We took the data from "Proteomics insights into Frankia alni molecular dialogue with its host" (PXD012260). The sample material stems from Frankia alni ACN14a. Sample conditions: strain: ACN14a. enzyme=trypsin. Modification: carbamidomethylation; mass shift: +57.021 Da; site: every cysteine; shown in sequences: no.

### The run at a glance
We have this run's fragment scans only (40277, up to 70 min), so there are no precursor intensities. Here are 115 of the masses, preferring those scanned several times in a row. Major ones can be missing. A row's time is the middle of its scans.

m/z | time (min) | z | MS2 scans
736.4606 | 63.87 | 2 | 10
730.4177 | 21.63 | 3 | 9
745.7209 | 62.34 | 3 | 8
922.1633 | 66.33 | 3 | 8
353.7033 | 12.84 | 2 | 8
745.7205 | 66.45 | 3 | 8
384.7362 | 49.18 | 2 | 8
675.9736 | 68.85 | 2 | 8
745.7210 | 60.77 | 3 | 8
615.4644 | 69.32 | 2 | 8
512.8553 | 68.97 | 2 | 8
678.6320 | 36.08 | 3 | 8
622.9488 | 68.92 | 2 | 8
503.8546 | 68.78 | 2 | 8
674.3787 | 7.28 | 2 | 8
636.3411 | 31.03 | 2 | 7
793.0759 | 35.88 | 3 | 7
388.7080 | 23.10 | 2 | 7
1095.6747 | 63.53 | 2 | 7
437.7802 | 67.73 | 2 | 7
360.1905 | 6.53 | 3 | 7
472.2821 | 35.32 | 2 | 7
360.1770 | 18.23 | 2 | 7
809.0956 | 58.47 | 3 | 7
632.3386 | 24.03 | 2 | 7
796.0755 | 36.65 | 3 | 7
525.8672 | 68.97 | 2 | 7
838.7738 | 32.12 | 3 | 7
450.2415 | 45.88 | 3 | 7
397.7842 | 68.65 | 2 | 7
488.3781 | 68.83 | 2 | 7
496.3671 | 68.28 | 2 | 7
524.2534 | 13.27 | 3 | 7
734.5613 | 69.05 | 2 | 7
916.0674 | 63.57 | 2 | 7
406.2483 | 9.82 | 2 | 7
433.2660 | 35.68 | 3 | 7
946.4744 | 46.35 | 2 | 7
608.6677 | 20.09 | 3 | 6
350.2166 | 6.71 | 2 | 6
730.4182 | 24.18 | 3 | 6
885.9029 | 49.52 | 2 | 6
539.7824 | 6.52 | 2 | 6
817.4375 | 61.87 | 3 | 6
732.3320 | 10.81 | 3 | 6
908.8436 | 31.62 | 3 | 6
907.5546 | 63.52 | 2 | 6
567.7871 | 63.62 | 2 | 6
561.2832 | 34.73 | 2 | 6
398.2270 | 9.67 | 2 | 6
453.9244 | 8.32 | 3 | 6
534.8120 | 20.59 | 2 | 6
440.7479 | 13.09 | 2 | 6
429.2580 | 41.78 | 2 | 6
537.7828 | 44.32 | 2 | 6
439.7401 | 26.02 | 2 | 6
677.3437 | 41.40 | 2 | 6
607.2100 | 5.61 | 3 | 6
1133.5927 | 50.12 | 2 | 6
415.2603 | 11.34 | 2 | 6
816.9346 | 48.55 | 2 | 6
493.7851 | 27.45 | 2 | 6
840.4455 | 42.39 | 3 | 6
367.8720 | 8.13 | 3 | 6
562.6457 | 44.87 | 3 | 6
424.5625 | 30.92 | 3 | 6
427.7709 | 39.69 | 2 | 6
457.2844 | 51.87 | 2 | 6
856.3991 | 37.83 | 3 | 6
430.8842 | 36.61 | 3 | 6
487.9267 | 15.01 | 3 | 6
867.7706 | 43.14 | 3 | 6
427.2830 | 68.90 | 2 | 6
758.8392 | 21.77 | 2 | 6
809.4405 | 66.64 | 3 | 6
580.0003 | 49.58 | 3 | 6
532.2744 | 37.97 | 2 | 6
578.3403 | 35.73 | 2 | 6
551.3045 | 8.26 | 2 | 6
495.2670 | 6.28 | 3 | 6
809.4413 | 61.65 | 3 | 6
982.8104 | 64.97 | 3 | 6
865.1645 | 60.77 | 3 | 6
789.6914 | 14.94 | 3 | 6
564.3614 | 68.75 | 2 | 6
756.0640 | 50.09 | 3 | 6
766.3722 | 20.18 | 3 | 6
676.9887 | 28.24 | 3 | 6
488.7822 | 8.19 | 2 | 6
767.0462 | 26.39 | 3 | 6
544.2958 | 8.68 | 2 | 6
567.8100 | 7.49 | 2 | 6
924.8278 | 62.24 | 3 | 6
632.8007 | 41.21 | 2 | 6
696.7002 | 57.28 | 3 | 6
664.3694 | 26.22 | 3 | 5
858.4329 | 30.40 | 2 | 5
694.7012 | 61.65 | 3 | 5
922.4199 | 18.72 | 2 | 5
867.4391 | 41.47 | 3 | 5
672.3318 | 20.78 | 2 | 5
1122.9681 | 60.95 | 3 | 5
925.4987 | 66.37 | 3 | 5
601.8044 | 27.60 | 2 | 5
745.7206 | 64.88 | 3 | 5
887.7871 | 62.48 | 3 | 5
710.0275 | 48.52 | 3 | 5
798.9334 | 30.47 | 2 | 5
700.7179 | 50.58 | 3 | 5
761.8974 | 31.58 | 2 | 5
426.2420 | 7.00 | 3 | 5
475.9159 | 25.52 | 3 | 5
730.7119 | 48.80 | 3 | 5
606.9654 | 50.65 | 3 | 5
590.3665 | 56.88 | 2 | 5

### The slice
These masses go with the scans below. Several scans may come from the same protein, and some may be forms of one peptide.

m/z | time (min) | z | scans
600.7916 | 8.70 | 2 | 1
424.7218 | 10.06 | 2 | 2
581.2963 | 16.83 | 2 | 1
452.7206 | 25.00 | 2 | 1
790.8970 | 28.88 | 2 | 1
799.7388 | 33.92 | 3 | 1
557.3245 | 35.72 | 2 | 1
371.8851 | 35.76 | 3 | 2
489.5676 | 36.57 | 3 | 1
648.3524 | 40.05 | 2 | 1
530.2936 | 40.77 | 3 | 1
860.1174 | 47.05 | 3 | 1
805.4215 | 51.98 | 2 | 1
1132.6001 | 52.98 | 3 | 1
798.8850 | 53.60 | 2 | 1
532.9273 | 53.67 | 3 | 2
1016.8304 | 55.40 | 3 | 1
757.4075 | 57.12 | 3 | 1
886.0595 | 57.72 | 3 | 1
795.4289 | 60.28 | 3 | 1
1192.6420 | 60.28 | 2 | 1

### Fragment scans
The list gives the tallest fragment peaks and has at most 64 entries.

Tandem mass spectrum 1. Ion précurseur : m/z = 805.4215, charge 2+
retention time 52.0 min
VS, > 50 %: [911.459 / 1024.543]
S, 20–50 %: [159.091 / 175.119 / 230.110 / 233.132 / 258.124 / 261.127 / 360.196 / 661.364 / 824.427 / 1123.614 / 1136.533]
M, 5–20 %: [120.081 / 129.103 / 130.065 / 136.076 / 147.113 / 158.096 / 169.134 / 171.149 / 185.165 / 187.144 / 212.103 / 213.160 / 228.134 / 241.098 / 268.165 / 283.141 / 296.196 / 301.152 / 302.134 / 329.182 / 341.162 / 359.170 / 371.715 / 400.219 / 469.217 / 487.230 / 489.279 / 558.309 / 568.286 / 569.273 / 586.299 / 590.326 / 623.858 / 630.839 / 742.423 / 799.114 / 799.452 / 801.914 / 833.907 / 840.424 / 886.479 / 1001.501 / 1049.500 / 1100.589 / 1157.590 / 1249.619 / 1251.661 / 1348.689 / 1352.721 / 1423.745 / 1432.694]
Fragment matches:
| m/z | ion |
|---|---|
| 175.119 | y1 +R |
| 489.279 | y5 |
| 590.326 | y6 +T |
| 661.364 | y7 +A |
| 824.427 | y8 +Y |
| 911.459 | y9 +S |
| 1024.543 | y10 +L |
| 1123.614 | y11 +V |
| 1251.661 | y12 +Q |
| 1352.721 | y13 +T |
| 1423.745 | y14 +A |
| 258.124 | b2 +WA |
| 359.170 | b3 +T |
| 487.230 | b4 +Q |
| 586.299 | b5 +V |
| 341.162 | b3-H2O |
| 469.217 | b4-H2O |
| 568.286 | b5-H2O |
| 569.273 | b5-NH3 |
| 185.165 | internal VL-CO |
| 213.160 | internal VL |
| 228.134 | internal QV |
| 283.141 | internal ATQ-H2O |
| 301.152 | internal ATQ |
| 329.182 | internal TQV |
| 400.219 | internal ATQV |
| 136.076 | imm. Y |
| 159.091 | imm. W |
Peptide: WATQVLSYATSAGVR [0.99]

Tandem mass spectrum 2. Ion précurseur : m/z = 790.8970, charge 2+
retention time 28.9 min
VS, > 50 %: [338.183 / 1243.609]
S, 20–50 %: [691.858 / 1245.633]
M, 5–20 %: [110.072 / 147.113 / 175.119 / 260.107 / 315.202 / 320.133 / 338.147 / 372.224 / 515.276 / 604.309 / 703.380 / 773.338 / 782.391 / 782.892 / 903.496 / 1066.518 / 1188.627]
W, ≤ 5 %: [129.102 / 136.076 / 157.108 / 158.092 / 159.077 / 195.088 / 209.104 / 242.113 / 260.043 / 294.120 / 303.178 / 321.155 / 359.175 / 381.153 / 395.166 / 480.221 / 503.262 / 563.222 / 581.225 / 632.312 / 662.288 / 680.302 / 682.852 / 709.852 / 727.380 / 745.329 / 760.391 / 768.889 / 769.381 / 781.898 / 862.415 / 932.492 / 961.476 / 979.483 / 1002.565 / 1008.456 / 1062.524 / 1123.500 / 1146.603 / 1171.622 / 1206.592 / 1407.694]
Fragment matches:
| m/z | ion |
|---|---|
| 175.119 | y1 +R |
| 338.183 | y2 +Y |
| 1066.518 | y10 |
| 260.107 | b3 +AGM |
| 359.175 | b4 +V |
| 515.276 | b5 +R |
| 1243.609 | b13 |
| 157.108 | y1-H2O |
| 158.092 | y1-NH3 |
| 321.155 | y2-NH3 |
| 781.898 | precursor-H2O(2+) |
| 782.391 | precursor-NH3(2+) |
| 159.077 | internal TG |
| 242.113 | internal PGS |
| 136.076 | imm. Y |
| 782.892 | precursor-NH3(2+) 13C |
Peptide: AGMVRPGSTLTGDYR [0.90]

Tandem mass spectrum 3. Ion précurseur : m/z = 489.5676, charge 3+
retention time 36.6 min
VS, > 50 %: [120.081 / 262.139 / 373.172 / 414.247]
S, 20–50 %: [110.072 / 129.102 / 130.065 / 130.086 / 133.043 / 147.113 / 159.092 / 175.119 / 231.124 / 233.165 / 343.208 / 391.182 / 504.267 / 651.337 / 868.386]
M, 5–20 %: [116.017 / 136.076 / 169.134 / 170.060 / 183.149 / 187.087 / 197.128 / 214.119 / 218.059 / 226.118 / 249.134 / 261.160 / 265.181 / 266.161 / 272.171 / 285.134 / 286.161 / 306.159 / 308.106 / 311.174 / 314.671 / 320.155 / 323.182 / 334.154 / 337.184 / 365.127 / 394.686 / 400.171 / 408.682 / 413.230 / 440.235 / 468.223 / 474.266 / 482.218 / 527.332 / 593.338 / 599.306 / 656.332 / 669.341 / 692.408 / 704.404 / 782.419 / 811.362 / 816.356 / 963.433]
Fragment matches:
| m/z | ion |
|---|---|
| 147.113 | y1 +K |
| 262.139 | y2 +D |
| 391.182 | y3 +E |
| 504.267 | y4 +I |
| 651.337 | y5 +F |
| 811.362 | y6 +C |
| 868.386 | y7 +G |
| 266.161 | b2 +KH |
| 413.230 | b3 +F |
| 599.306 | b4 +W |
| 656.332 | b5 +G |
| 816.356 | b6 +C |
| 408.682 | b6(2+) |
| 963.433 | b7 +F |
| 482.218 | b7(2+) |
| 129.102 | y1-H2O |
| 130.086 | y1-NH3 |
| 373.172 | y3-H2O |
| 187.087 | y3-H2O(2+) |
| 249.134 | b2-NH3 |
| 320.155 | b5-NH3(2+) |
| 400.171 | b6-NH3(2+) |
| 218.059 | internal GC |
| 233.165 | internal FI-CO |
| 261.160 | internal FI |
| 285.134 | internal HF |
| 306.159 | internal FW-CO |
| 308.106 | internal CF |
| 334.154 | internal FW |
| 365.127 | internal GCF |
| 110.072 | imm. H |
| 120.081 | imm. F |
| 133.043 | imm. C(cam) |
| 159.092 | imm. W |
Peptide: KHFWGCFIEDK [0.99]

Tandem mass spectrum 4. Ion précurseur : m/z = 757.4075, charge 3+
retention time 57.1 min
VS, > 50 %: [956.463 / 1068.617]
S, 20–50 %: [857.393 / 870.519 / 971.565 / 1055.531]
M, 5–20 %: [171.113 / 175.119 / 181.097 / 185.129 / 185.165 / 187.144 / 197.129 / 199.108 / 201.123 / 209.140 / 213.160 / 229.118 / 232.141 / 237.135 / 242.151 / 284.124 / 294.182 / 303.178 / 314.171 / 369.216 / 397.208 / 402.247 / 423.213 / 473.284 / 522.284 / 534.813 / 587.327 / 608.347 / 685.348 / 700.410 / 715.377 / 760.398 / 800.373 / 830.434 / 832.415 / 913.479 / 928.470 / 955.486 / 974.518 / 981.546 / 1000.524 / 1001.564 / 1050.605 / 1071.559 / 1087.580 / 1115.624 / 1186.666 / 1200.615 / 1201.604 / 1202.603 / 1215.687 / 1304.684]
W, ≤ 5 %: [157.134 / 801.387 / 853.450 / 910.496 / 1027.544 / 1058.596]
Fragment matches:
| m/z | ion |
|---|---|
| 175.119 | y1 +R |
| 232.141 | y2 +G |
| 303.178 | y3 +A |
| 402.247 | y4 +V |
| 473.284 | y5 +A |
| 587.327 | y6 +N |
| 700.410 | y7 +L |
| 870.519 | y9 +IG |
| 971.565 | y10 +T |
| 1068.617 | y11 +P |
| 534.813 | y11(2+) |
| 1215.687 | y12 +F |
| 608.347 | y12(2+) |
| 237.135 | b2 +HV |
| 423.213 | b3 +W |
| 522.284 | b4 +V |
| 685.348 | b5 +Y |
| 800.373 | b6 +D |
| 857.393 | b7 +G |
| 956.463 | b8 +V |
| 1055.531 | b9 +V |
| 1202.603 | b10 +F |
| 1050.605 | y11-H2O |
| 209.140 | a2 |
| 928.470 | a8 |
| 1027.544 | a9 |
| 171.113 | internal IG |
| 181.097 | internal PT-H2O |
| 199.108 | internal PT |
| 242.151 | internal AVA |
| 369.216 | internal PTIG |
Peptide: HVWVYDGVVFPTIGLNAVAGR [0.99]

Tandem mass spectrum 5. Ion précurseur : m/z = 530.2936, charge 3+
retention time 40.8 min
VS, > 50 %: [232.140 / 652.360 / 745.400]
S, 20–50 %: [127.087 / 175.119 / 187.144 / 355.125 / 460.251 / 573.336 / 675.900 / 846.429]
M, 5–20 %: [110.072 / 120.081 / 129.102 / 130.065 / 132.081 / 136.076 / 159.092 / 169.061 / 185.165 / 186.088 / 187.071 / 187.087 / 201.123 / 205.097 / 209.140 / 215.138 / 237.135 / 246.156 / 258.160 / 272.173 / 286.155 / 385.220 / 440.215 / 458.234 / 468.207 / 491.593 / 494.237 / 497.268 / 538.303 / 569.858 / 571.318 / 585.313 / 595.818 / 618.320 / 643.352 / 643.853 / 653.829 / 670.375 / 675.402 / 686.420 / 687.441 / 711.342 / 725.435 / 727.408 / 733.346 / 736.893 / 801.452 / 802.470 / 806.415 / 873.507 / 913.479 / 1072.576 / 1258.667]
Fragment matches:
| m/z | ion |
|---|---|
| 175.119 | y1 +R |
| 232.140 | y2 +G |
| 494.237 | y4 +FD |
| 806.415 | y7 +PSK |
| 460.251 | y8(2+) +L |
| 538.303 | y9(2+) +R |
| 595.818 | y10(2+) +D |
| 652.360 | y11(2+) +L |
| 745.400 | y12(2+) +W |
| 497.268 | y12(3+) |
| 286.155 | b2 +VW |
| 643.352 | y11-H2O(2+) |
| 643.853 | y11-NH3(2+) |
| 736.893 | y12-NH3(2+) |
| 258.160 | a2 |
| 385.220 | internal LDR |
| 120.081 | imm. F |
| 159.092 | imm. W |
Peptide: VWLDRLPSKFDGR [0.99]
Likely co-fragmented peptide: FGEGVLPDAR (2+, m/z 530.77): b2 205.097, y2 246.156, y4 458.234, y5 571.318, y7 727.408, y9 913.479

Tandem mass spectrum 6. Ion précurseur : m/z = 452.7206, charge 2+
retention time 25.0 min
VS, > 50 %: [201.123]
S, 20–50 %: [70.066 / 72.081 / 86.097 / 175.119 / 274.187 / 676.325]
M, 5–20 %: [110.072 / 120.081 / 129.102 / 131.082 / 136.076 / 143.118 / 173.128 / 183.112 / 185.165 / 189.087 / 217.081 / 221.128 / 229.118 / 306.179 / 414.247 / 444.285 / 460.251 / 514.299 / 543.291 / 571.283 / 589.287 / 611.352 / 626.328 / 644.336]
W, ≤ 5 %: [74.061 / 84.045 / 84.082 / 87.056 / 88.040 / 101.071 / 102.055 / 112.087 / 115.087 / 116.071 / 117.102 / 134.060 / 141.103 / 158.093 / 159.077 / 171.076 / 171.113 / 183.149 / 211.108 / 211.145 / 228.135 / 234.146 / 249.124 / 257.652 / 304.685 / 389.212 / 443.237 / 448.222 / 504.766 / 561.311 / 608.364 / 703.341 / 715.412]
Fragment matches:
| m/z | ion |
|---|---|
| 175.119 | y1 +R |
| 274.187 | y2 +V |
| 389.212 | y3 +D |
| 460.251 | y4 +A |
| 589.287 | y5 +E |
| 676.325 | y6 +S |
| 229.118 | b2 +DL |
| 158.093 | y1-NH3 |
| 571.283 | y5-H2O |
| 211.108 | b2-H2O |
| 88.040 | a1 |
| 201.123 | a2 |
| 189.087 | internal SE-CO |
| 217.081 | internal SE |
| 72.081 | imm. V |
| 84.045 | imm. E-H2O |
| 86.097 | imm. L/I |
| 102.055 | imm. E |
| 112.087 | imm. R-NH3 |
Peptide: DLSEADVR [0.99]
Likely co-fragmented peptide: AVRTDTVPPIER (3+, m/z 451.92): b2 171.113, y4 514.299, b5 543.291, y5 611.352, b6 644.336

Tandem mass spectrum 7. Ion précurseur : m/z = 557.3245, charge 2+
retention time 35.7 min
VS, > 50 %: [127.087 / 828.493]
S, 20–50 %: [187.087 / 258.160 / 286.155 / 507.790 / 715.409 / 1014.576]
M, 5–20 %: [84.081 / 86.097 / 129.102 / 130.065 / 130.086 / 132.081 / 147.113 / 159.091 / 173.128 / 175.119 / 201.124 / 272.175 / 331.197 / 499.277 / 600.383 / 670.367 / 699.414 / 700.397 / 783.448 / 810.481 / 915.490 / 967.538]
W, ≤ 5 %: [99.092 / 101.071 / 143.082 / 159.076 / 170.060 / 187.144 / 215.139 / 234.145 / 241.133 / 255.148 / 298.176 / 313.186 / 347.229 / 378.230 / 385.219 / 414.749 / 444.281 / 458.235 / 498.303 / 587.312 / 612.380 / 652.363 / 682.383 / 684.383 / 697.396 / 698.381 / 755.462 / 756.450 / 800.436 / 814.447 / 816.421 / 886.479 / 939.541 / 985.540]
Relative to scan 5, this peptide measures about 475.22 Da lighter. The peaks in common include that scan's b2. Shifted by that mass, divided by the ion's charge: scan 5's y7 to 331.197 (y3 here), y11(2+) to 414.749 (y7(2+) here), y12(2+) to 507.790 (y8(2+) here).
Fragment matches:
| m/z | ion |
|---|---|
| 147.113 | y1 +K |
| 234.145 | y2 +S |
| 331.197 | y3 +P |
| 444.281 | y4 +L |
| 600.383 | y5 +R |
| 715.409 | y6 +D |
| 828.493 | y7 +L |
| 414.749 | y7(2+) |
| 1014.576 | y8 +W |
| 507.790 | y8(2+) |
| 286.155 | b2 +VW |
| 670.367 | b5 +LDR |
| 783.448 | b6 +L |
| 967.538 | b8 +PS |
| 129.102 | y1-H2O |
| 130.086 | y1-NH3 |
| 313.186 | y3-H2O |
| 697.396 | y6-H2O |
| 698.381 | y6-NH3 |
| 810.481 | y7-H2O |
| 499.277 | y8-NH3(2+) |
| 652.363 | b5-H2O |
| 258.160 | a2 |
| 939.541 | a8 |
| 298.176 | internal LPS |
| 385.219 | internal LDR |
| 498.303 | internal LDRL |
| 84.081 | imm. K-NH3 |
| 86.097 | imm. L/I |
| 159.091 | imm. W |
Peptide: VWLDRLPSK [0.99]

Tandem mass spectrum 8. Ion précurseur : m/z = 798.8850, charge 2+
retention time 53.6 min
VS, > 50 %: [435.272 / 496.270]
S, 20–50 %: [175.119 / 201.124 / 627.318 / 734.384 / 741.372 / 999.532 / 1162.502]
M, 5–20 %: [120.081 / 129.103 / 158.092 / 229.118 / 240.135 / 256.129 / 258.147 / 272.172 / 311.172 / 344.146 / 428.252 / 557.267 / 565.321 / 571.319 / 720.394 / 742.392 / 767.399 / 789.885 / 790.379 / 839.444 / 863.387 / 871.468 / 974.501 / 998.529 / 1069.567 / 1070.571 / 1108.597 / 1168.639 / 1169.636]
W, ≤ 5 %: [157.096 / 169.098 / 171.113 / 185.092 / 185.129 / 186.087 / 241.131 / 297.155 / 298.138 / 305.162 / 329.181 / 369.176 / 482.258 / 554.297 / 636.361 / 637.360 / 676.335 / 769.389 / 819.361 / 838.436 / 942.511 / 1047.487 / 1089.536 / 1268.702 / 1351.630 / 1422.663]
Fragment matches:
| m/z | ion |
|---|---|
| 175.119 | y1 +R |
| 435.272 | y3 +LF |
| 734.384 | y6 +PSD |
| 496.270 | y8(2+) +TR |
| 627.318 | y10(2+) +FD |
| 741.372 | y12(2+) +ID |
| 229.118 | b2 +DI |
| 344.146 | b3 +D |
| 863.387 | b7 |
| 1162.502 | b10 +PSD |
| 1422.663 | b12 +LF |
| 158.092 | y1-NH3 |
| 305.162 | y2-NH3 |
| 974.501 | y8-NH3 |
| 1089.536 | y9-NH3 |
| 1351.630 | y11-NH3 |
| 201.124 | a2 |
| 789.885 | precursor-H2O(2+) |
| 790.379 | precursor-NH3(2+) |
| 157.096 | internal PS-CO |
| 185.092 | internal PS |
| 120.081 | imm. F |
Peptide: DIDFDTRPSDLFR [0.99]

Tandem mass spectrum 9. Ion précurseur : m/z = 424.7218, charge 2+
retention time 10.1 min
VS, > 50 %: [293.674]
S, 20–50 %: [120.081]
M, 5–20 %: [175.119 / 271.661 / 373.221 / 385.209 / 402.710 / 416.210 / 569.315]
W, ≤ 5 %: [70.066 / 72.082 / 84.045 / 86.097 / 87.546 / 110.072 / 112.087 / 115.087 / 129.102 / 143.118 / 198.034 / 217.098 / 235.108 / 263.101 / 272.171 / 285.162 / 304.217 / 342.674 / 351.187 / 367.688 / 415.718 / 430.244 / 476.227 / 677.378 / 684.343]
Fragment matches:
| m/z | ion |
|---|---|
| 175.119 | y1 +R |
| 272.171 | y2 +P |
| 373.221 | y3 +T |
| 293.674 | y5(2+) +GR |
| 351.187 | y6(2+) +D |
| 263.101 | b2 +FD |
| 476.227 | b4 +GR |
| 569.315 | y5-NH3 |
| 285.162 | y5-NH3(2+) |
| 684.343 | y6-NH3 |
| 342.674 | y6-NH3(2+) |
| 235.108 | a2 |
| 415.718 | precursor-H2O(2+) |
| 416.210 | precursor-NH3(2+) |
| 70.066 | imm. P |
| 112.087 | imm. R-NH3 |
| 120.081 | imm. F |
Peptide: FDGRTPR [0.98]

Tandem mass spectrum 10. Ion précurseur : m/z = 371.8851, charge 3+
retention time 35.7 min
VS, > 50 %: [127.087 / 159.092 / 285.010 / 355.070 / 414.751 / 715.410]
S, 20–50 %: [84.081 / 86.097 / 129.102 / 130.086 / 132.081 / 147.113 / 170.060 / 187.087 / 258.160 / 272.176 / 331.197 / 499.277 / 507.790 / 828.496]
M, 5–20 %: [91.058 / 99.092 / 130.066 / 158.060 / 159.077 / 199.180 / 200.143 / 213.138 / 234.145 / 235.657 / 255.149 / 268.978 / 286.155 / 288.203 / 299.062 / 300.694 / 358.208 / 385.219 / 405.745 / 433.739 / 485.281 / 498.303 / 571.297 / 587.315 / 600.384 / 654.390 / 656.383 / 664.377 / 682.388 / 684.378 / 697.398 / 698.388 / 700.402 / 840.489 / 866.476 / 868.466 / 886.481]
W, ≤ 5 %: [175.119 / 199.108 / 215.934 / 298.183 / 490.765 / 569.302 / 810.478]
Same neutral mass as scan 7, in a different charge state and at about the same time. The peaks in common include scan 7's y1, y2, y3, y5, y6, y7, y7(2+) and y8(2+).
Fragment matches:
| m/z | ion |
|---|---|
| 147.113 | y1 +K |
| 234.145 | y2 +S |
| 331.197 | y3 +P |
| 600.384 | y5 +RL |
| 300.694 | y5(2+) |
| 715.410 | y6 +D |
| 358.208 | y6(2+) |
| 828.496 | y7 +L |
| 414.751 | y7(2+) |
| 507.790 | y8(2+) +W |
| 286.155 | b2 +VW |
| 129.102 | y1-H2O |
| 130.086 | y1-NH3 |
| 697.398 | y6-H2O |
| 698.388 | y6-NH3 |
| 810.478 | y7-H2O |
| 405.745 | y7-H2O(2+) |
| 499.277 | y8-NH3(2+) |
| 258.160 | a2 |
| 385.219 | internal LDR |
| 498.303 | internal LDRL |
| 571.297 | internal WLDR |
| 84.081 | imm. K-NH3 |
| 86.097 | imm. L/I |
| 159.092 | imm. W |
Peptide: VWLDRLPSK [0.99]

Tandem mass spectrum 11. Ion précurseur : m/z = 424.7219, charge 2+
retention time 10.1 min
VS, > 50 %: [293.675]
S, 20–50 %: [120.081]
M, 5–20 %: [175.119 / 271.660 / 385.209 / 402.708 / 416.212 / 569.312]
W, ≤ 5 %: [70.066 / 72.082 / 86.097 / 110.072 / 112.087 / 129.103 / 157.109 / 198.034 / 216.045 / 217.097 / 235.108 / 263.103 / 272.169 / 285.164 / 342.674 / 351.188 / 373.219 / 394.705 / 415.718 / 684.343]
Same precursor as scan 9 and at about the same time. Recurring here: scan 9's b2, y1, y2, y3, y5(2+) and y6(2+).
Fragment matches:
| m/z | ion |
|---|---|
| 175.119 | y1 +R |
| 272.169 | y2 +P |
| 373.219 | y3 +T |
| 293.675 | y5(2+) +GR |
| 351.188 | y6(2+) +D |
| 263.103 | b2 +FD |
| 157.109 | y1-H2O |
| 569.312 | y5-NH3 |
| 285.164 | y5-NH3(2+) |
| 684.343 | y6-NH3 |
| 342.674 | y6-NH3(2+) |
| 235.108 | a2 |
| 415.718 | precursor-H2O(2+) |
| 416.212 | precursor-NH3(2+) |
| 70.066 | imm. P |
| 112.087 | imm. R-NH3 |
| 120.081 | imm. F |
Peptide: FDGRTPR [0.98]

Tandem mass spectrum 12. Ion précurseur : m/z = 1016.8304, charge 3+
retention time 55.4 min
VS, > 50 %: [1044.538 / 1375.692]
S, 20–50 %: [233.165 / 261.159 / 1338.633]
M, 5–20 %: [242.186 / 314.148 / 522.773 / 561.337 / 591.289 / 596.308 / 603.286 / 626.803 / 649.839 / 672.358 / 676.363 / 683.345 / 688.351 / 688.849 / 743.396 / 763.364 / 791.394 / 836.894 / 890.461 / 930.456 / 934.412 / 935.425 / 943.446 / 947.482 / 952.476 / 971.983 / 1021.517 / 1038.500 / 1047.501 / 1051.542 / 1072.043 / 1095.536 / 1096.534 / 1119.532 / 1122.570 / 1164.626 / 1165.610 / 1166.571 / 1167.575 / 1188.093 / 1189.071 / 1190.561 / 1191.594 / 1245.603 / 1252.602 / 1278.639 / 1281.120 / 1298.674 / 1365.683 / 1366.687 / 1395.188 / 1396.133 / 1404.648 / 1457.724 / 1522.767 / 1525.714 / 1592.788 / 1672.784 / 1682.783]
Fragment matches:
| m/z | ion |
|---|---|
| 672.358 | y6 |
| 743.396 | y7 +A |
| 890.461 | y8 +F |
| 947.482 | y9 +G |
| 1044.538 | y10 +P |
| 522.773 | y10(2+) |
| 1191.594 | y11 +F |
| 596.308 | y11(2+) |
| 1278.639 | y12 +S |
| 1375.692 | y13 +P |
| 688.351 | y13(2+) |
| 1522.767 | y14 +F |
| 1682.783 | y15 +C |
| 242.186 | b2 +LK |
| 603.286 | b5 +DMD |
| 591.289 | b11(2+) |
| 1252.602 | b12 +A |
| 626.803 | b12(2+) |
| 1365.683 | b13 +L |
| 683.345 | b13(2+) |
| 1525.714 | b14 +C |
| 763.364 | b14(2+) |
| 1672.784 | b15 +F |
| 836.894 | b15(2+) |
| 930.456 | y9-NH3 |
| 688.849 | y13(2+) 13C |
| 1366.687 | b13 13C |
Peptide: LKDMDVDGVHAALCFPSFPGFAGGVFHR isolated at M+1 [0.99]

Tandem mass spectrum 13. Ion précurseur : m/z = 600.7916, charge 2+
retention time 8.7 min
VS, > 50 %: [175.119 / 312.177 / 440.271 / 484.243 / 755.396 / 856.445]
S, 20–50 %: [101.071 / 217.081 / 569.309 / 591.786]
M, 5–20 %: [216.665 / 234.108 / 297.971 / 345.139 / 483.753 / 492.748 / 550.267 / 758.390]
Fragment matches:
| m/z | ion |
|---|---|
| 175.119 | y1 +R |
| 312.177 | y2 +H |
| 440.271 | y3 +K |
| 569.309 | y4 +E |
| 755.396 | y5 +W |
| 856.445 | y6 +T |
| 492.748 | y7(2+) +Q |
| 550.267 | y8(2+) +D |
| 217.081 | b2 +TD |
| 345.139 | b3 +Q |
| 483.753 | y7-H2O(2+) |
| 484.243 | y7-NH3(2+) |
| 591.786 | precursor-H2O(2+) |
| 101.071 | imm. Q |
Peptide: TDQTWEKHR [0.99]

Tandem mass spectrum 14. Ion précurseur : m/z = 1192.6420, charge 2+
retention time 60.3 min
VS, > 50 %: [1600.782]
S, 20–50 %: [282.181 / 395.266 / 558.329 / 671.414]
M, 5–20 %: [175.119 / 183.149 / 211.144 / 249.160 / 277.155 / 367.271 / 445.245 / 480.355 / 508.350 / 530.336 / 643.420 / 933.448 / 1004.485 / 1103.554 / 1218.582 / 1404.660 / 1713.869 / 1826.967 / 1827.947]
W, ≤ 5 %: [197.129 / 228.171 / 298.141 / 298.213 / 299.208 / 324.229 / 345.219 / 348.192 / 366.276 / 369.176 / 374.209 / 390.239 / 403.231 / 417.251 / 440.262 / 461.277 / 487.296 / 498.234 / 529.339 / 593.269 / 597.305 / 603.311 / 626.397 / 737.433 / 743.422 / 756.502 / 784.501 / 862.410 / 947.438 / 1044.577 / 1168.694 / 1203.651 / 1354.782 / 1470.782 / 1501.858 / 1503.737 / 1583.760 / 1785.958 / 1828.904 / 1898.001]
Fragment matches:
| m/z | ion |
|---|---|
| 175.119 | y1 +R |
| 403.231 | y3 +VE |
| 603.311 | y5 +AE |
| 862.410 | y7 +CV |
| 933.448 | y8 +A |
| 1004.485 | y9 +A |
| 1103.554 | y10 +V |
| 1218.582 | y11 +D |
| 1404.660 | y12 +W |
| 1503.737 | y13 +V |
| 1600.782 | y14 +P |
| 1713.869 | y15 +L |
| 1826.967 | y16 +L |
| 1898.001 | y17 +A |
| 277.155 | b2 +YI |
| 374.209 | b3 +P |
| 487.296 | b4 +L |
| 558.329 | b5 +A |
| 671.414 | b6 +L |
| 784.501 | b7 +L |
| 1583.760 | y14-NH3 |
| 249.160 | a2 |
| 530.336 | a5 |
| 643.420 | a6 |
| 756.502 | a7 |
| 183.149 | internal IP-CO |
| 197.129 | internal PV |
| 211.144 | internal IP |
| 282.181 | internal PLA |
| 298.213 | internal LAL |
| 324.229 | internal IPL |
| 395.266 | internal IPLA |
| 498.234 | internal PVWD |
| 508.350 | internal PLALL |
| 597.305 | internal PVWDV |
Peptide: YIPLALLPVWDVAACVAEVER [0.99]

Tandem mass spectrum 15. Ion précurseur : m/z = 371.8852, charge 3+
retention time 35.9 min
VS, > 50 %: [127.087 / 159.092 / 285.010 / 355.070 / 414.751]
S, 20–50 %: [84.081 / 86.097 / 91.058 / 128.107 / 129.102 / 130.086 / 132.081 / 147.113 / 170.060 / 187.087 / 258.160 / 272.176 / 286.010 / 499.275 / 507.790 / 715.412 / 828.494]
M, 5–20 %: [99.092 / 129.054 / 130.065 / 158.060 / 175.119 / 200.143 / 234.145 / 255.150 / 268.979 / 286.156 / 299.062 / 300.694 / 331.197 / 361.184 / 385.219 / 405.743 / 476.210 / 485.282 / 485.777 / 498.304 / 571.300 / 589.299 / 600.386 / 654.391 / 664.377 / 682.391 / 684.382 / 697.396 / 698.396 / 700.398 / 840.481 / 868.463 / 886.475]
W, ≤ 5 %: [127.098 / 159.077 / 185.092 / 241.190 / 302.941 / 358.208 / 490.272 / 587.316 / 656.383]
Same precursor as scan 10 and at about the same time. Shared peaks include that scan's y3, y5, y5(2+), y6, y6(2+), y7, y7(2+) and y8(2+).
Fragment matches:
| m/z | ion |
|---|---|
| 147.113 | y1 +K |
| 234.145 | y2 +S |
| 331.197 | y3 +P |
| 600.386 | y5 +RL |
| 300.694 | y5(2+) |
| 715.412 | y6 +D |
| 358.208 | y6(2+) |
| 828.494 | y7 +L |
| 414.751 | y7(2+) |
| 507.790 | y8(2+) +W |
| 286.156 | b2 +VW |
| 129.102 | y1-H2O |
| 130.086 | y1-NH3 |
| 697.396 | y6-H2O |
| 405.743 | y7-H2O(2+) |
| 499.275 | y8-NH3(2+) |
| 258.160 | a2 |
| 385.219 | internal LDR |
| 498.304 | internal LDRL |
| 571.300 | internal WLDR |
| 84.081 | imm. K-NH3 |
| 86.097 | imm. L/I |
| 159.092 | imm. W |
Peptide: VWLDRLPSK [0.99]

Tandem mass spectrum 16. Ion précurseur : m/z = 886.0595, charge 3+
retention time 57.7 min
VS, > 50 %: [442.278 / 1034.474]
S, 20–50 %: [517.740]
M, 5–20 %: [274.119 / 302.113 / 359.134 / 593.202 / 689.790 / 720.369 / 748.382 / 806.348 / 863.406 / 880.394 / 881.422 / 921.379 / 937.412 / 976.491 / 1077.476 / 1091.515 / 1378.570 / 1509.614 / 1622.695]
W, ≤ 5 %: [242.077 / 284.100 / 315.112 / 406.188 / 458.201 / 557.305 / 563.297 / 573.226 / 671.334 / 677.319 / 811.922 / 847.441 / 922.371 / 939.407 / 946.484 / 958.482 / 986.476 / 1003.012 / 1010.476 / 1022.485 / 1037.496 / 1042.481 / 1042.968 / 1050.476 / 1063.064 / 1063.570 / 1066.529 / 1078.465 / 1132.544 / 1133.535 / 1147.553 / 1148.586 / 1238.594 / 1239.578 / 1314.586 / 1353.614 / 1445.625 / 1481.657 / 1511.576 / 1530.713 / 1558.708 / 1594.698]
Fragment matches:
| m/z | ion |
|---|---|
| 442.278 | y4 |
| 557.305 | y5 +D |
| 720.369 | y6 +Y |
| 880.394 | y7 +C |
| 937.412 | y8 +G |
| 1034.474 | y9 +P |
| 517.740 | y9(2+) |
| 1147.553 | y10 +I |
| 1042.481 | y17(2+) |
| 302.113 | b2 +DW |
| 359.134 | b3 +G |
| 458.201 | b4 +V |
| 573.226 | b5 +D |
| 1378.570 | b11 |
| 689.790 | b11(2+) |
| 1509.614 | b12 +M |
| 1622.695 | b13 +I |
| 1010.476 | y17-CH4SO(2+) |
| 284.100 | b2-H2O |
| 274.119 | a2 |
| 1594.698 | a13 |
| 315.112 | internal PGC |
| 593.202 | internal PGCYD |
| 806.348 | internal PM(ox)RFEE |
Peptide: DWGVDPM(ox)RFEEMIPGCYDPVAR [0.98]

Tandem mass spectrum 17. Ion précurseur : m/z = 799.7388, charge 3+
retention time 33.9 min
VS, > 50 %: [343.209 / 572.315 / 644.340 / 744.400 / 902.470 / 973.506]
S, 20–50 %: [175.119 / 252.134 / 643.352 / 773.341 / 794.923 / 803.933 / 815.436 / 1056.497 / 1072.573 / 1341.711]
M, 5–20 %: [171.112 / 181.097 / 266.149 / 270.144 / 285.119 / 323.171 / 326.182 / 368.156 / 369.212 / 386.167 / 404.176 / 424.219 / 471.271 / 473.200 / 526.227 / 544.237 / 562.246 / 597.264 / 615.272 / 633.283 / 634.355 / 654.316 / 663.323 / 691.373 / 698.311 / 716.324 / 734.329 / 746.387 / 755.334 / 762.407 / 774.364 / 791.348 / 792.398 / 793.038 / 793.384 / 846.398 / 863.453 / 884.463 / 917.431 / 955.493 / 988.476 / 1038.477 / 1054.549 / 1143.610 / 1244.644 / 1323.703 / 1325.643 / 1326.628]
Fragment matches:
| m/z | ion |
|---|---|
| 175.119 | y1 +R |
| 343.209 | y3 +PA |
| 471.271 | y4 +Q |
| 572.315 | y5 +T |
| 643.352 | y6 +A |
| 744.400 | y7 +T |
| 815.436 | y8 +A |
| 902.470 | y9 +S |
| 973.506 | y10 +A |
| 1072.573 | y11 +V |
| 1143.610 | y12 +A |
| 1341.711 | y14 +PT |
| 803.933 | y17(2+) +PPA |
| 404.176 | b5 |
| 562.246 | b7 +SA |
| 633.283 | b8 +A |
| 734.329 | b9 +T |
| 791.348 | b10 +G |
| 1056.497 | b13 +PPA |
| 1325.643 | b16 +PTA |
| 326.182 | y3-NH3 |
| 884.463 | y9-H2O |
| 955.493 | y10-H2O |
| 1323.703 | y14-H2O |
| 794.923 | y17-H2O(2+) |
| 285.119 | b4-H2O |
| 386.167 | b5-H2O |
| 473.200 | b6-H2O |
| 544.237 | b7-H2O |
| 615.272 | b8-H2O |
| 716.324 | b9-H2O |
| 773.341 | b10-H2O |
| 1038.477 | b13-H2O |
| 171.112 | internal AV |
| 252.134 | internal GPP |
| 266.149 | internal PPA |
| 270.144 | internal APT |
| 323.171 | internal GPPA |
| 369.212 | internal PTAV |
Peptide: SGSATSAATGPPAPTAVASATATQPAR [0.99]

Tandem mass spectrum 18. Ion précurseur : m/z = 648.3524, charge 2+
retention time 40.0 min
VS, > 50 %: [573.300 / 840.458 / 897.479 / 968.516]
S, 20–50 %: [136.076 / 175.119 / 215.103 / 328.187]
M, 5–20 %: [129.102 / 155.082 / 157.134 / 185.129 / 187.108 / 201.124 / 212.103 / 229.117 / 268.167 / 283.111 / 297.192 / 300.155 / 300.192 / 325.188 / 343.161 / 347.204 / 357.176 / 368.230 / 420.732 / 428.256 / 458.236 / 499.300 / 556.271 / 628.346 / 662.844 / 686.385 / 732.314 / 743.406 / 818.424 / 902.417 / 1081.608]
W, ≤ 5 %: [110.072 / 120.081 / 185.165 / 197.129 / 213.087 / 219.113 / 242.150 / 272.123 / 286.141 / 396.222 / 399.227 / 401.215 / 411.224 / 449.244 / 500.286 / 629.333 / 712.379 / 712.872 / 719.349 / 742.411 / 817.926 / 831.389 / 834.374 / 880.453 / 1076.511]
Fragment matches:
| m/z | ion |
|---|---|
| 175.119 | y1 +R |
| 347.204 | y3 +TA |
| 573.300 | y5 +PE |
| 686.385 | y6 +L |
| 743.406 | y7 +G |
| 840.458 | y8 +P |
| 420.732 | y8(2+) |
| 897.479 | y9 +G |
| 449.244 | y9(2+) |
| 968.516 | y10 +A |
| 1081.608 | y11 +I |
| 215.103 | b2 +VD |
| 328.187 | b3 +I |
| 399.227 | b4 +A |
| 458.236 | y4-H2O |
| 556.271 | y5-NH3 |
| 880.453 | y9-NH3 |
| 187.108 | a2 |
| 300.192 | a3 |
| 155.082 | internal GP |
| 157.134 | internal IA-CO |
| 185.129 | internal IA |
| 201.124 | internal DI-CO |
| 212.103 | internal GPG |
| 229.117 | internal DI |
| 242.150 | internal IAG |
| 268.167 | internal PGL |
| 300.155 | internal DIA |
| 325.188 | internal GPGL |
| 357.176 | internal DIAG |
Peptide: VDIAGPGLPETAR [0.99]
Likely co-fragmented peptide: RSETEEVAEATLEAGPVR (3+, m/z 648.66): y5 499.300, y6 628.346, b6 732.314, b7 831.389, b8 902.417

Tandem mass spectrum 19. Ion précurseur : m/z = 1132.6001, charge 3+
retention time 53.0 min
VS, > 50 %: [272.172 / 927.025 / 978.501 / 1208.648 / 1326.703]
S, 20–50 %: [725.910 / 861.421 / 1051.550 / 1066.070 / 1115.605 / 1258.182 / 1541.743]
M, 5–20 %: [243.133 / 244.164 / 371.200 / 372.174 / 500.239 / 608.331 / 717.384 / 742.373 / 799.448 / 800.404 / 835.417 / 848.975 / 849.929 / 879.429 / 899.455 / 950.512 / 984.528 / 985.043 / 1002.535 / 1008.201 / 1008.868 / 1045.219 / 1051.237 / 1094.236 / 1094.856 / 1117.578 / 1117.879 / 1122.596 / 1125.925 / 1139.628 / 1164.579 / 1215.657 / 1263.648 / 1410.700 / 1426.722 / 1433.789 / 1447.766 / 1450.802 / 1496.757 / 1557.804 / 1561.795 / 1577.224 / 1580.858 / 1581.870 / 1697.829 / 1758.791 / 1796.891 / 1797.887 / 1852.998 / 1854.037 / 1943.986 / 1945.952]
Fragment matches:
| m/z | ion |
|---|---|
| 272.172 | y2 +PR |
| 1139.628 | y11 |
| 1450.802 | y14 +PTI |
| 725.910 | y14(2+) |
| 799.448 | y15(2+) +F |
| 848.975 | y16(2+) +V |
| 927.025 | y18(2+) +GV |
| 984.528 | y19(2+) +D |
| 1066.070 | y20(2+) +Y |
| 1115.605 | y21(2+) +V |
| 1208.648 | y22(2+) +W |
| 1258.182 | y23(2+) +V |
| 1326.703 | y24(2+) +H |
| 1447.766 | y27(2+) +GGK |
| 1008.201 | y28(3+) +Q |
| 1094.236 | y30(3+) +EE |
| 243.133 | b2 +IE |
| 372.174 | b3 +E |
| 500.239 | b4 +Q |
| 742.373 | b7 +GGK |
| 879.429 | b8 +H |
| 978.501 | b9 +V |
| 1164.579 | b10 +W |
| 1263.648 | b11 +V |
| 1426.722 | b12 +Y |
| 1541.743 | b13 +D |
| 1697.829 | b15 +GV |
| 1796.891 | b16 +V |
| 1943.986 | b17 +F |
| 1561.795 | b29(2+) |
| 1122.596 | y11-NH3 |
| 1433.789 | y14-NH3 |
| 717.384 | y14-NH3(2+) |
| 1580.858 | y15-NH3 |
| 861.421 | b8-H2O |
| 1410.700 | b27-NH3(2+) |
| 950.512 | a9 |
| 1125.925 | precursor-H2O(3+) |
| 1581.870 | y15-NH3 13C |
| 1797.887 | b16 13C |
Peptide: IEEQGGKHVWVYDGVVFPTIGLNAVAGREPR isolated at M+2 [0.99]

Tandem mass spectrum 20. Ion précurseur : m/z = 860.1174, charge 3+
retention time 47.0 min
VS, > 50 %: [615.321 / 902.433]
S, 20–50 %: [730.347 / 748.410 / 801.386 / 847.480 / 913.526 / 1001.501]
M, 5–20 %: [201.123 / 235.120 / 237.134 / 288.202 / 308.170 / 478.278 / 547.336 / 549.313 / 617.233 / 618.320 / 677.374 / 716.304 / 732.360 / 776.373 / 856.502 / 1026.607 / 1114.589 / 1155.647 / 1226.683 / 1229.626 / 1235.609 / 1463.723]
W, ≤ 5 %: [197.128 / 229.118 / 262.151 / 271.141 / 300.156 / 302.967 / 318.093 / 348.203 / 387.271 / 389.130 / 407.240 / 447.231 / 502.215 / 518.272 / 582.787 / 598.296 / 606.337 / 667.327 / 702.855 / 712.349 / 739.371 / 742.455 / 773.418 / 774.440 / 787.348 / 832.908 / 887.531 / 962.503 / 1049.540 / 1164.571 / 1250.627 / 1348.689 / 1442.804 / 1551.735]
Fragment matches: no assignments
Peptide: not identified
Seems to contain ions of: KAPHLPFDQTDTAELGNNQLVIR (3+, m/z 859.79): y2 288.202, y3 387.271, b5 547.336, y6 742.455, y7 856.502, y8 913.526, y9 1026.607, y10 1155.647, y11 1226.683, b14 1551.735

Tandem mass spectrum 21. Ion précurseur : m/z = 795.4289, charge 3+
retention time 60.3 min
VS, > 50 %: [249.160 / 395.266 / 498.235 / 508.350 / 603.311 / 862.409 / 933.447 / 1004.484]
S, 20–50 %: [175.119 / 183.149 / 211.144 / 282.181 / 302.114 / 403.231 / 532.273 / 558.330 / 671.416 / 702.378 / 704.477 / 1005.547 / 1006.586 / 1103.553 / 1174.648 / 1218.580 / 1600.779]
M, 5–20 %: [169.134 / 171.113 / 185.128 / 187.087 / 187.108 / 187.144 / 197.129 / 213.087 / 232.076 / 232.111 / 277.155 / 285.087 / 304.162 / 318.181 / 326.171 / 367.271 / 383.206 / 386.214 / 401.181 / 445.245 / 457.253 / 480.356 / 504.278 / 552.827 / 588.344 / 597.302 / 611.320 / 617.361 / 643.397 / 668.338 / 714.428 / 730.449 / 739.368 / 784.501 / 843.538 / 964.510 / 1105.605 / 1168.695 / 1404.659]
The same neutral mass as scan 14, in a different charge state and at about the same time. The peaks in common include that scan's y5, y7, y8, y9, y10, y11, y12 and y14.
Fragment matches:
| m/z | ion |
|---|---|
| 175.119 | y1 +R |
| 304.162 | y2 +E |
| 403.231 | y3 +V |
| 532.273 | y4 +E |
| 603.311 | y5 +A |
| 702.378 | y6 +V |
| 862.409 | y7 +C |
| 933.447 | y8 +A |
| 1004.484 | y9 +A |
| 1103.553 | y10 +V |
| 1218.580 | y11 +D |
| 1404.659 | y12 +W |
| 1600.779 | y14 +PV |
| 277.155 | b2 +YI |
| 558.330 | b5 +PLA |
| 671.416 | b6 +L |
| 784.501 | b7 +L |
| 249.160 | a2 |
| 169.134 | internal PV-CO |
| 171.113 | internal VA |
| 183.149 | internal IP-CO |
| 185.128 | internal LA |
| 197.129 | internal PV |
| 211.144 | internal IP |
| 232.076 | internal AC |
| 282.181 | internal PLA |
| 302.114 | internal WD |
| 383.206 | internal PVW |
| 395.266 | internal IPLA |
| 401.181 | internal VWD |
| 498.235 | internal PVWD |
| 508.350 | internal PLALL |
| 597.302 | internal PVWDV |
| 668.338 | internal PVWDVA |
Peptide: YIPLALLPVWDVAACVAEVER [0.99]

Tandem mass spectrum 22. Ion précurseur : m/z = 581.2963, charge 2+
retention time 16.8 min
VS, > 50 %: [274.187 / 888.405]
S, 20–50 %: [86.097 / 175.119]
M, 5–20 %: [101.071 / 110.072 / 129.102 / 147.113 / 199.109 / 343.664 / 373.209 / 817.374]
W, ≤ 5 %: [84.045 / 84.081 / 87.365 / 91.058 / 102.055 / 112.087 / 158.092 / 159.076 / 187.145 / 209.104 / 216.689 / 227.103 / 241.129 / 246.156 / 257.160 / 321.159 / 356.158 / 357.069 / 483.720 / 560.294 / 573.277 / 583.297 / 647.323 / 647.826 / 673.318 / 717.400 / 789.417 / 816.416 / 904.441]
Fragment matches:
| m/z | ion |
|---|---|
| 175.119 | y1 +R |
| 274.187 | y2 +V |
| 789.417 | y7 |
| 904.441 | y8 +D |
| 888.405 | b8 |
| 158.092 | y1-NH3 |
| 257.160 | y2-NH3 |
| 241.129 | b2-NH3 |
| 356.158 | b3-NH3 |
| 84.045 | imm. E-H2O |
| 86.097 | imm. L/I |
| 102.055 | imm. E |
| 112.087 | imm. R-NH3 |
Peptide: TRDLSEADVR [0.90]

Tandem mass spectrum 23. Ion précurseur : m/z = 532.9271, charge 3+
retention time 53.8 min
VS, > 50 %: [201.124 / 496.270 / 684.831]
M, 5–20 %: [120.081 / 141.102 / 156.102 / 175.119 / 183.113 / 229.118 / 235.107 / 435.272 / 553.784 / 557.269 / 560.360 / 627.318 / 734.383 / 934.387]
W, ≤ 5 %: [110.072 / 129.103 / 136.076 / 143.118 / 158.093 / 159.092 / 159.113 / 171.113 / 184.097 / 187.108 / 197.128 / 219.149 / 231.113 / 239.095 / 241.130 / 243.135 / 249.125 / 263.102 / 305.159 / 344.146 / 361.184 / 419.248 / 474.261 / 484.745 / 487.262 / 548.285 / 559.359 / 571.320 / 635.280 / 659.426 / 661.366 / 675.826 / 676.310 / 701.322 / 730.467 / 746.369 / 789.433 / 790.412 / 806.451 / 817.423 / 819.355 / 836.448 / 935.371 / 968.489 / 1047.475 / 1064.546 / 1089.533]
The same neutral mass as scan 8, at another charge and at about the same time. Recurring here: that scan's b2, b3, y1, y3, y6, y8(2+) and y10(2+).
Fragment matches:
| m/z | ion |
|---|---|
| 175.119 | y1 +R |
| 435.272 | y3 +LF |
| 734.383 | y6 +PSD |
| 496.270 | y8(2+) +TR |
| 553.784 | y9(2+) +D |
| 627.318 | y10(2+) +F |
| 684.831 | y11(2+) +D |
| 229.118 | b2 +DI |
| 344.146 | b3 +D |
| 1047.475 | b9 |
| 158.093 | y1-NH3 |
| 305.159 | y2-NH3 |
| 487.262 | y8-H2O(2+) |
| 1089.533 | y9-NH3 |
| 675.826 | y11-H2O(2+) |
| 201.124 | a2 |
| 235.107 | internal DF-CO |
| 263.102 | internal DF |
| 120.081 | imm. F |
Peptide: DIDFDTRPSDLFR [0.99]

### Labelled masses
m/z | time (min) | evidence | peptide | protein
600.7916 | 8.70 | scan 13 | TDQTWEKHR | Amidohydrolase-related domain-containing protein (Q0RL30)
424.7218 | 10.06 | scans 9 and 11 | FDGRTPR | Amidohydrolase-related domain-containing protein (Q0RL30)
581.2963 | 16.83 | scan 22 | TRDLSEADVR | RAMA domain-containing protein (Q0RU07)
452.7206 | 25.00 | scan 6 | DLSEADVR | RAMA domain-containing protein (Q0RU07)
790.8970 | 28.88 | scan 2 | AGMVRPGSTLTGDYR | RAMA domain-containing protein (Q0RU07)
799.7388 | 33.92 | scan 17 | SGSATSAATGPPAPTAVASATATQPAR | RAMA domain-containing protein (Q0RU07)
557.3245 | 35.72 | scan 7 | VWLDRLPSK | Amidohydrolase-related domain-containing protein (Q0RL30)
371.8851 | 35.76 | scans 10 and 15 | VWLDRLPSK | Amidohydrolase-related domain-containing protein (Q0RL30)
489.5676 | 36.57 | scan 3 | KHFWGCFIEDK | Amidohydrolase-related domain-containing protein (Q0RL30)
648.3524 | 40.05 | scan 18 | VDIAGPGLPETAR | RAMA domain-containing protein (Q0RU07)
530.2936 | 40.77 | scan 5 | VWLDRLPSKFDGR | Amidohydrolase-related domain-containing protein (Q0RL30)
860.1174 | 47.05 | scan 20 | unknown | -
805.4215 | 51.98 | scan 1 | WATQVLSYATSAGVR | RAMA domain-containing protein (Q0RU07)
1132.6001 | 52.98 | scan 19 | IEEQGGKHVWVYDGVVFPTIGLNAVAGREPR isolated at M+2 | Amidohydrolase-related domain-containing protein (Q0RL30)
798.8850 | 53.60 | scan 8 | DIDFDTRPSDLFR | Amidohydrolase-related domain-containing protein (Q0RL30)
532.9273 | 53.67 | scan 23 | DIDFDTRPSDLFR | Amidohydrolase-related domain-containing protein (Q0RL30)
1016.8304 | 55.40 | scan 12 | LKDMDVDGVHAALCFPSFPGFAGGVFHR isolated at M+1 | Amidohydrolase-related domain-containing protein (Q0RL30)
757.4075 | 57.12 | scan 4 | HVWVYDGVVFPTIGLNAVAGR | Amidohydrolase-related domain-containing protein (Q0RL30)
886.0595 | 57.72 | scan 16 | DWGVDPM(ox)RFEEMIPGCYDPVAR | Amidohydrolase-related domain-containing protein (Q0RL30)
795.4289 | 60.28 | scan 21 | YIPLALLPVWDVAACVAEVER | Amidohydrolase-related domain-containing protein (Q0RL30)
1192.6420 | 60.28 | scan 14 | YIPLALLPVWDVAACVAEVER | Amidohydrolase-related domain-containing protein (Q0RL30)

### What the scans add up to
- Scans 1, 2, 6, 17, 18 and 22: 6 peptides of RAMA domain-containing protein (FRAAL0261, Q0RU07). These scans cover residues 118-132, 225-234, 279-305, 321-335 and 367-379 of its 417 residues.
- Scans 3, 4, 5, 7, 8, 9, 10, 11, 12, 13, 14, 15, 16, 19, 21 and 23: 11 peptides of Amidohydrolase-related domain-containing protein (FRAAL3131, Q0RL30). These scans cover residues 6-102, 132-152, 275-283 and 288-311 of its 374 residues.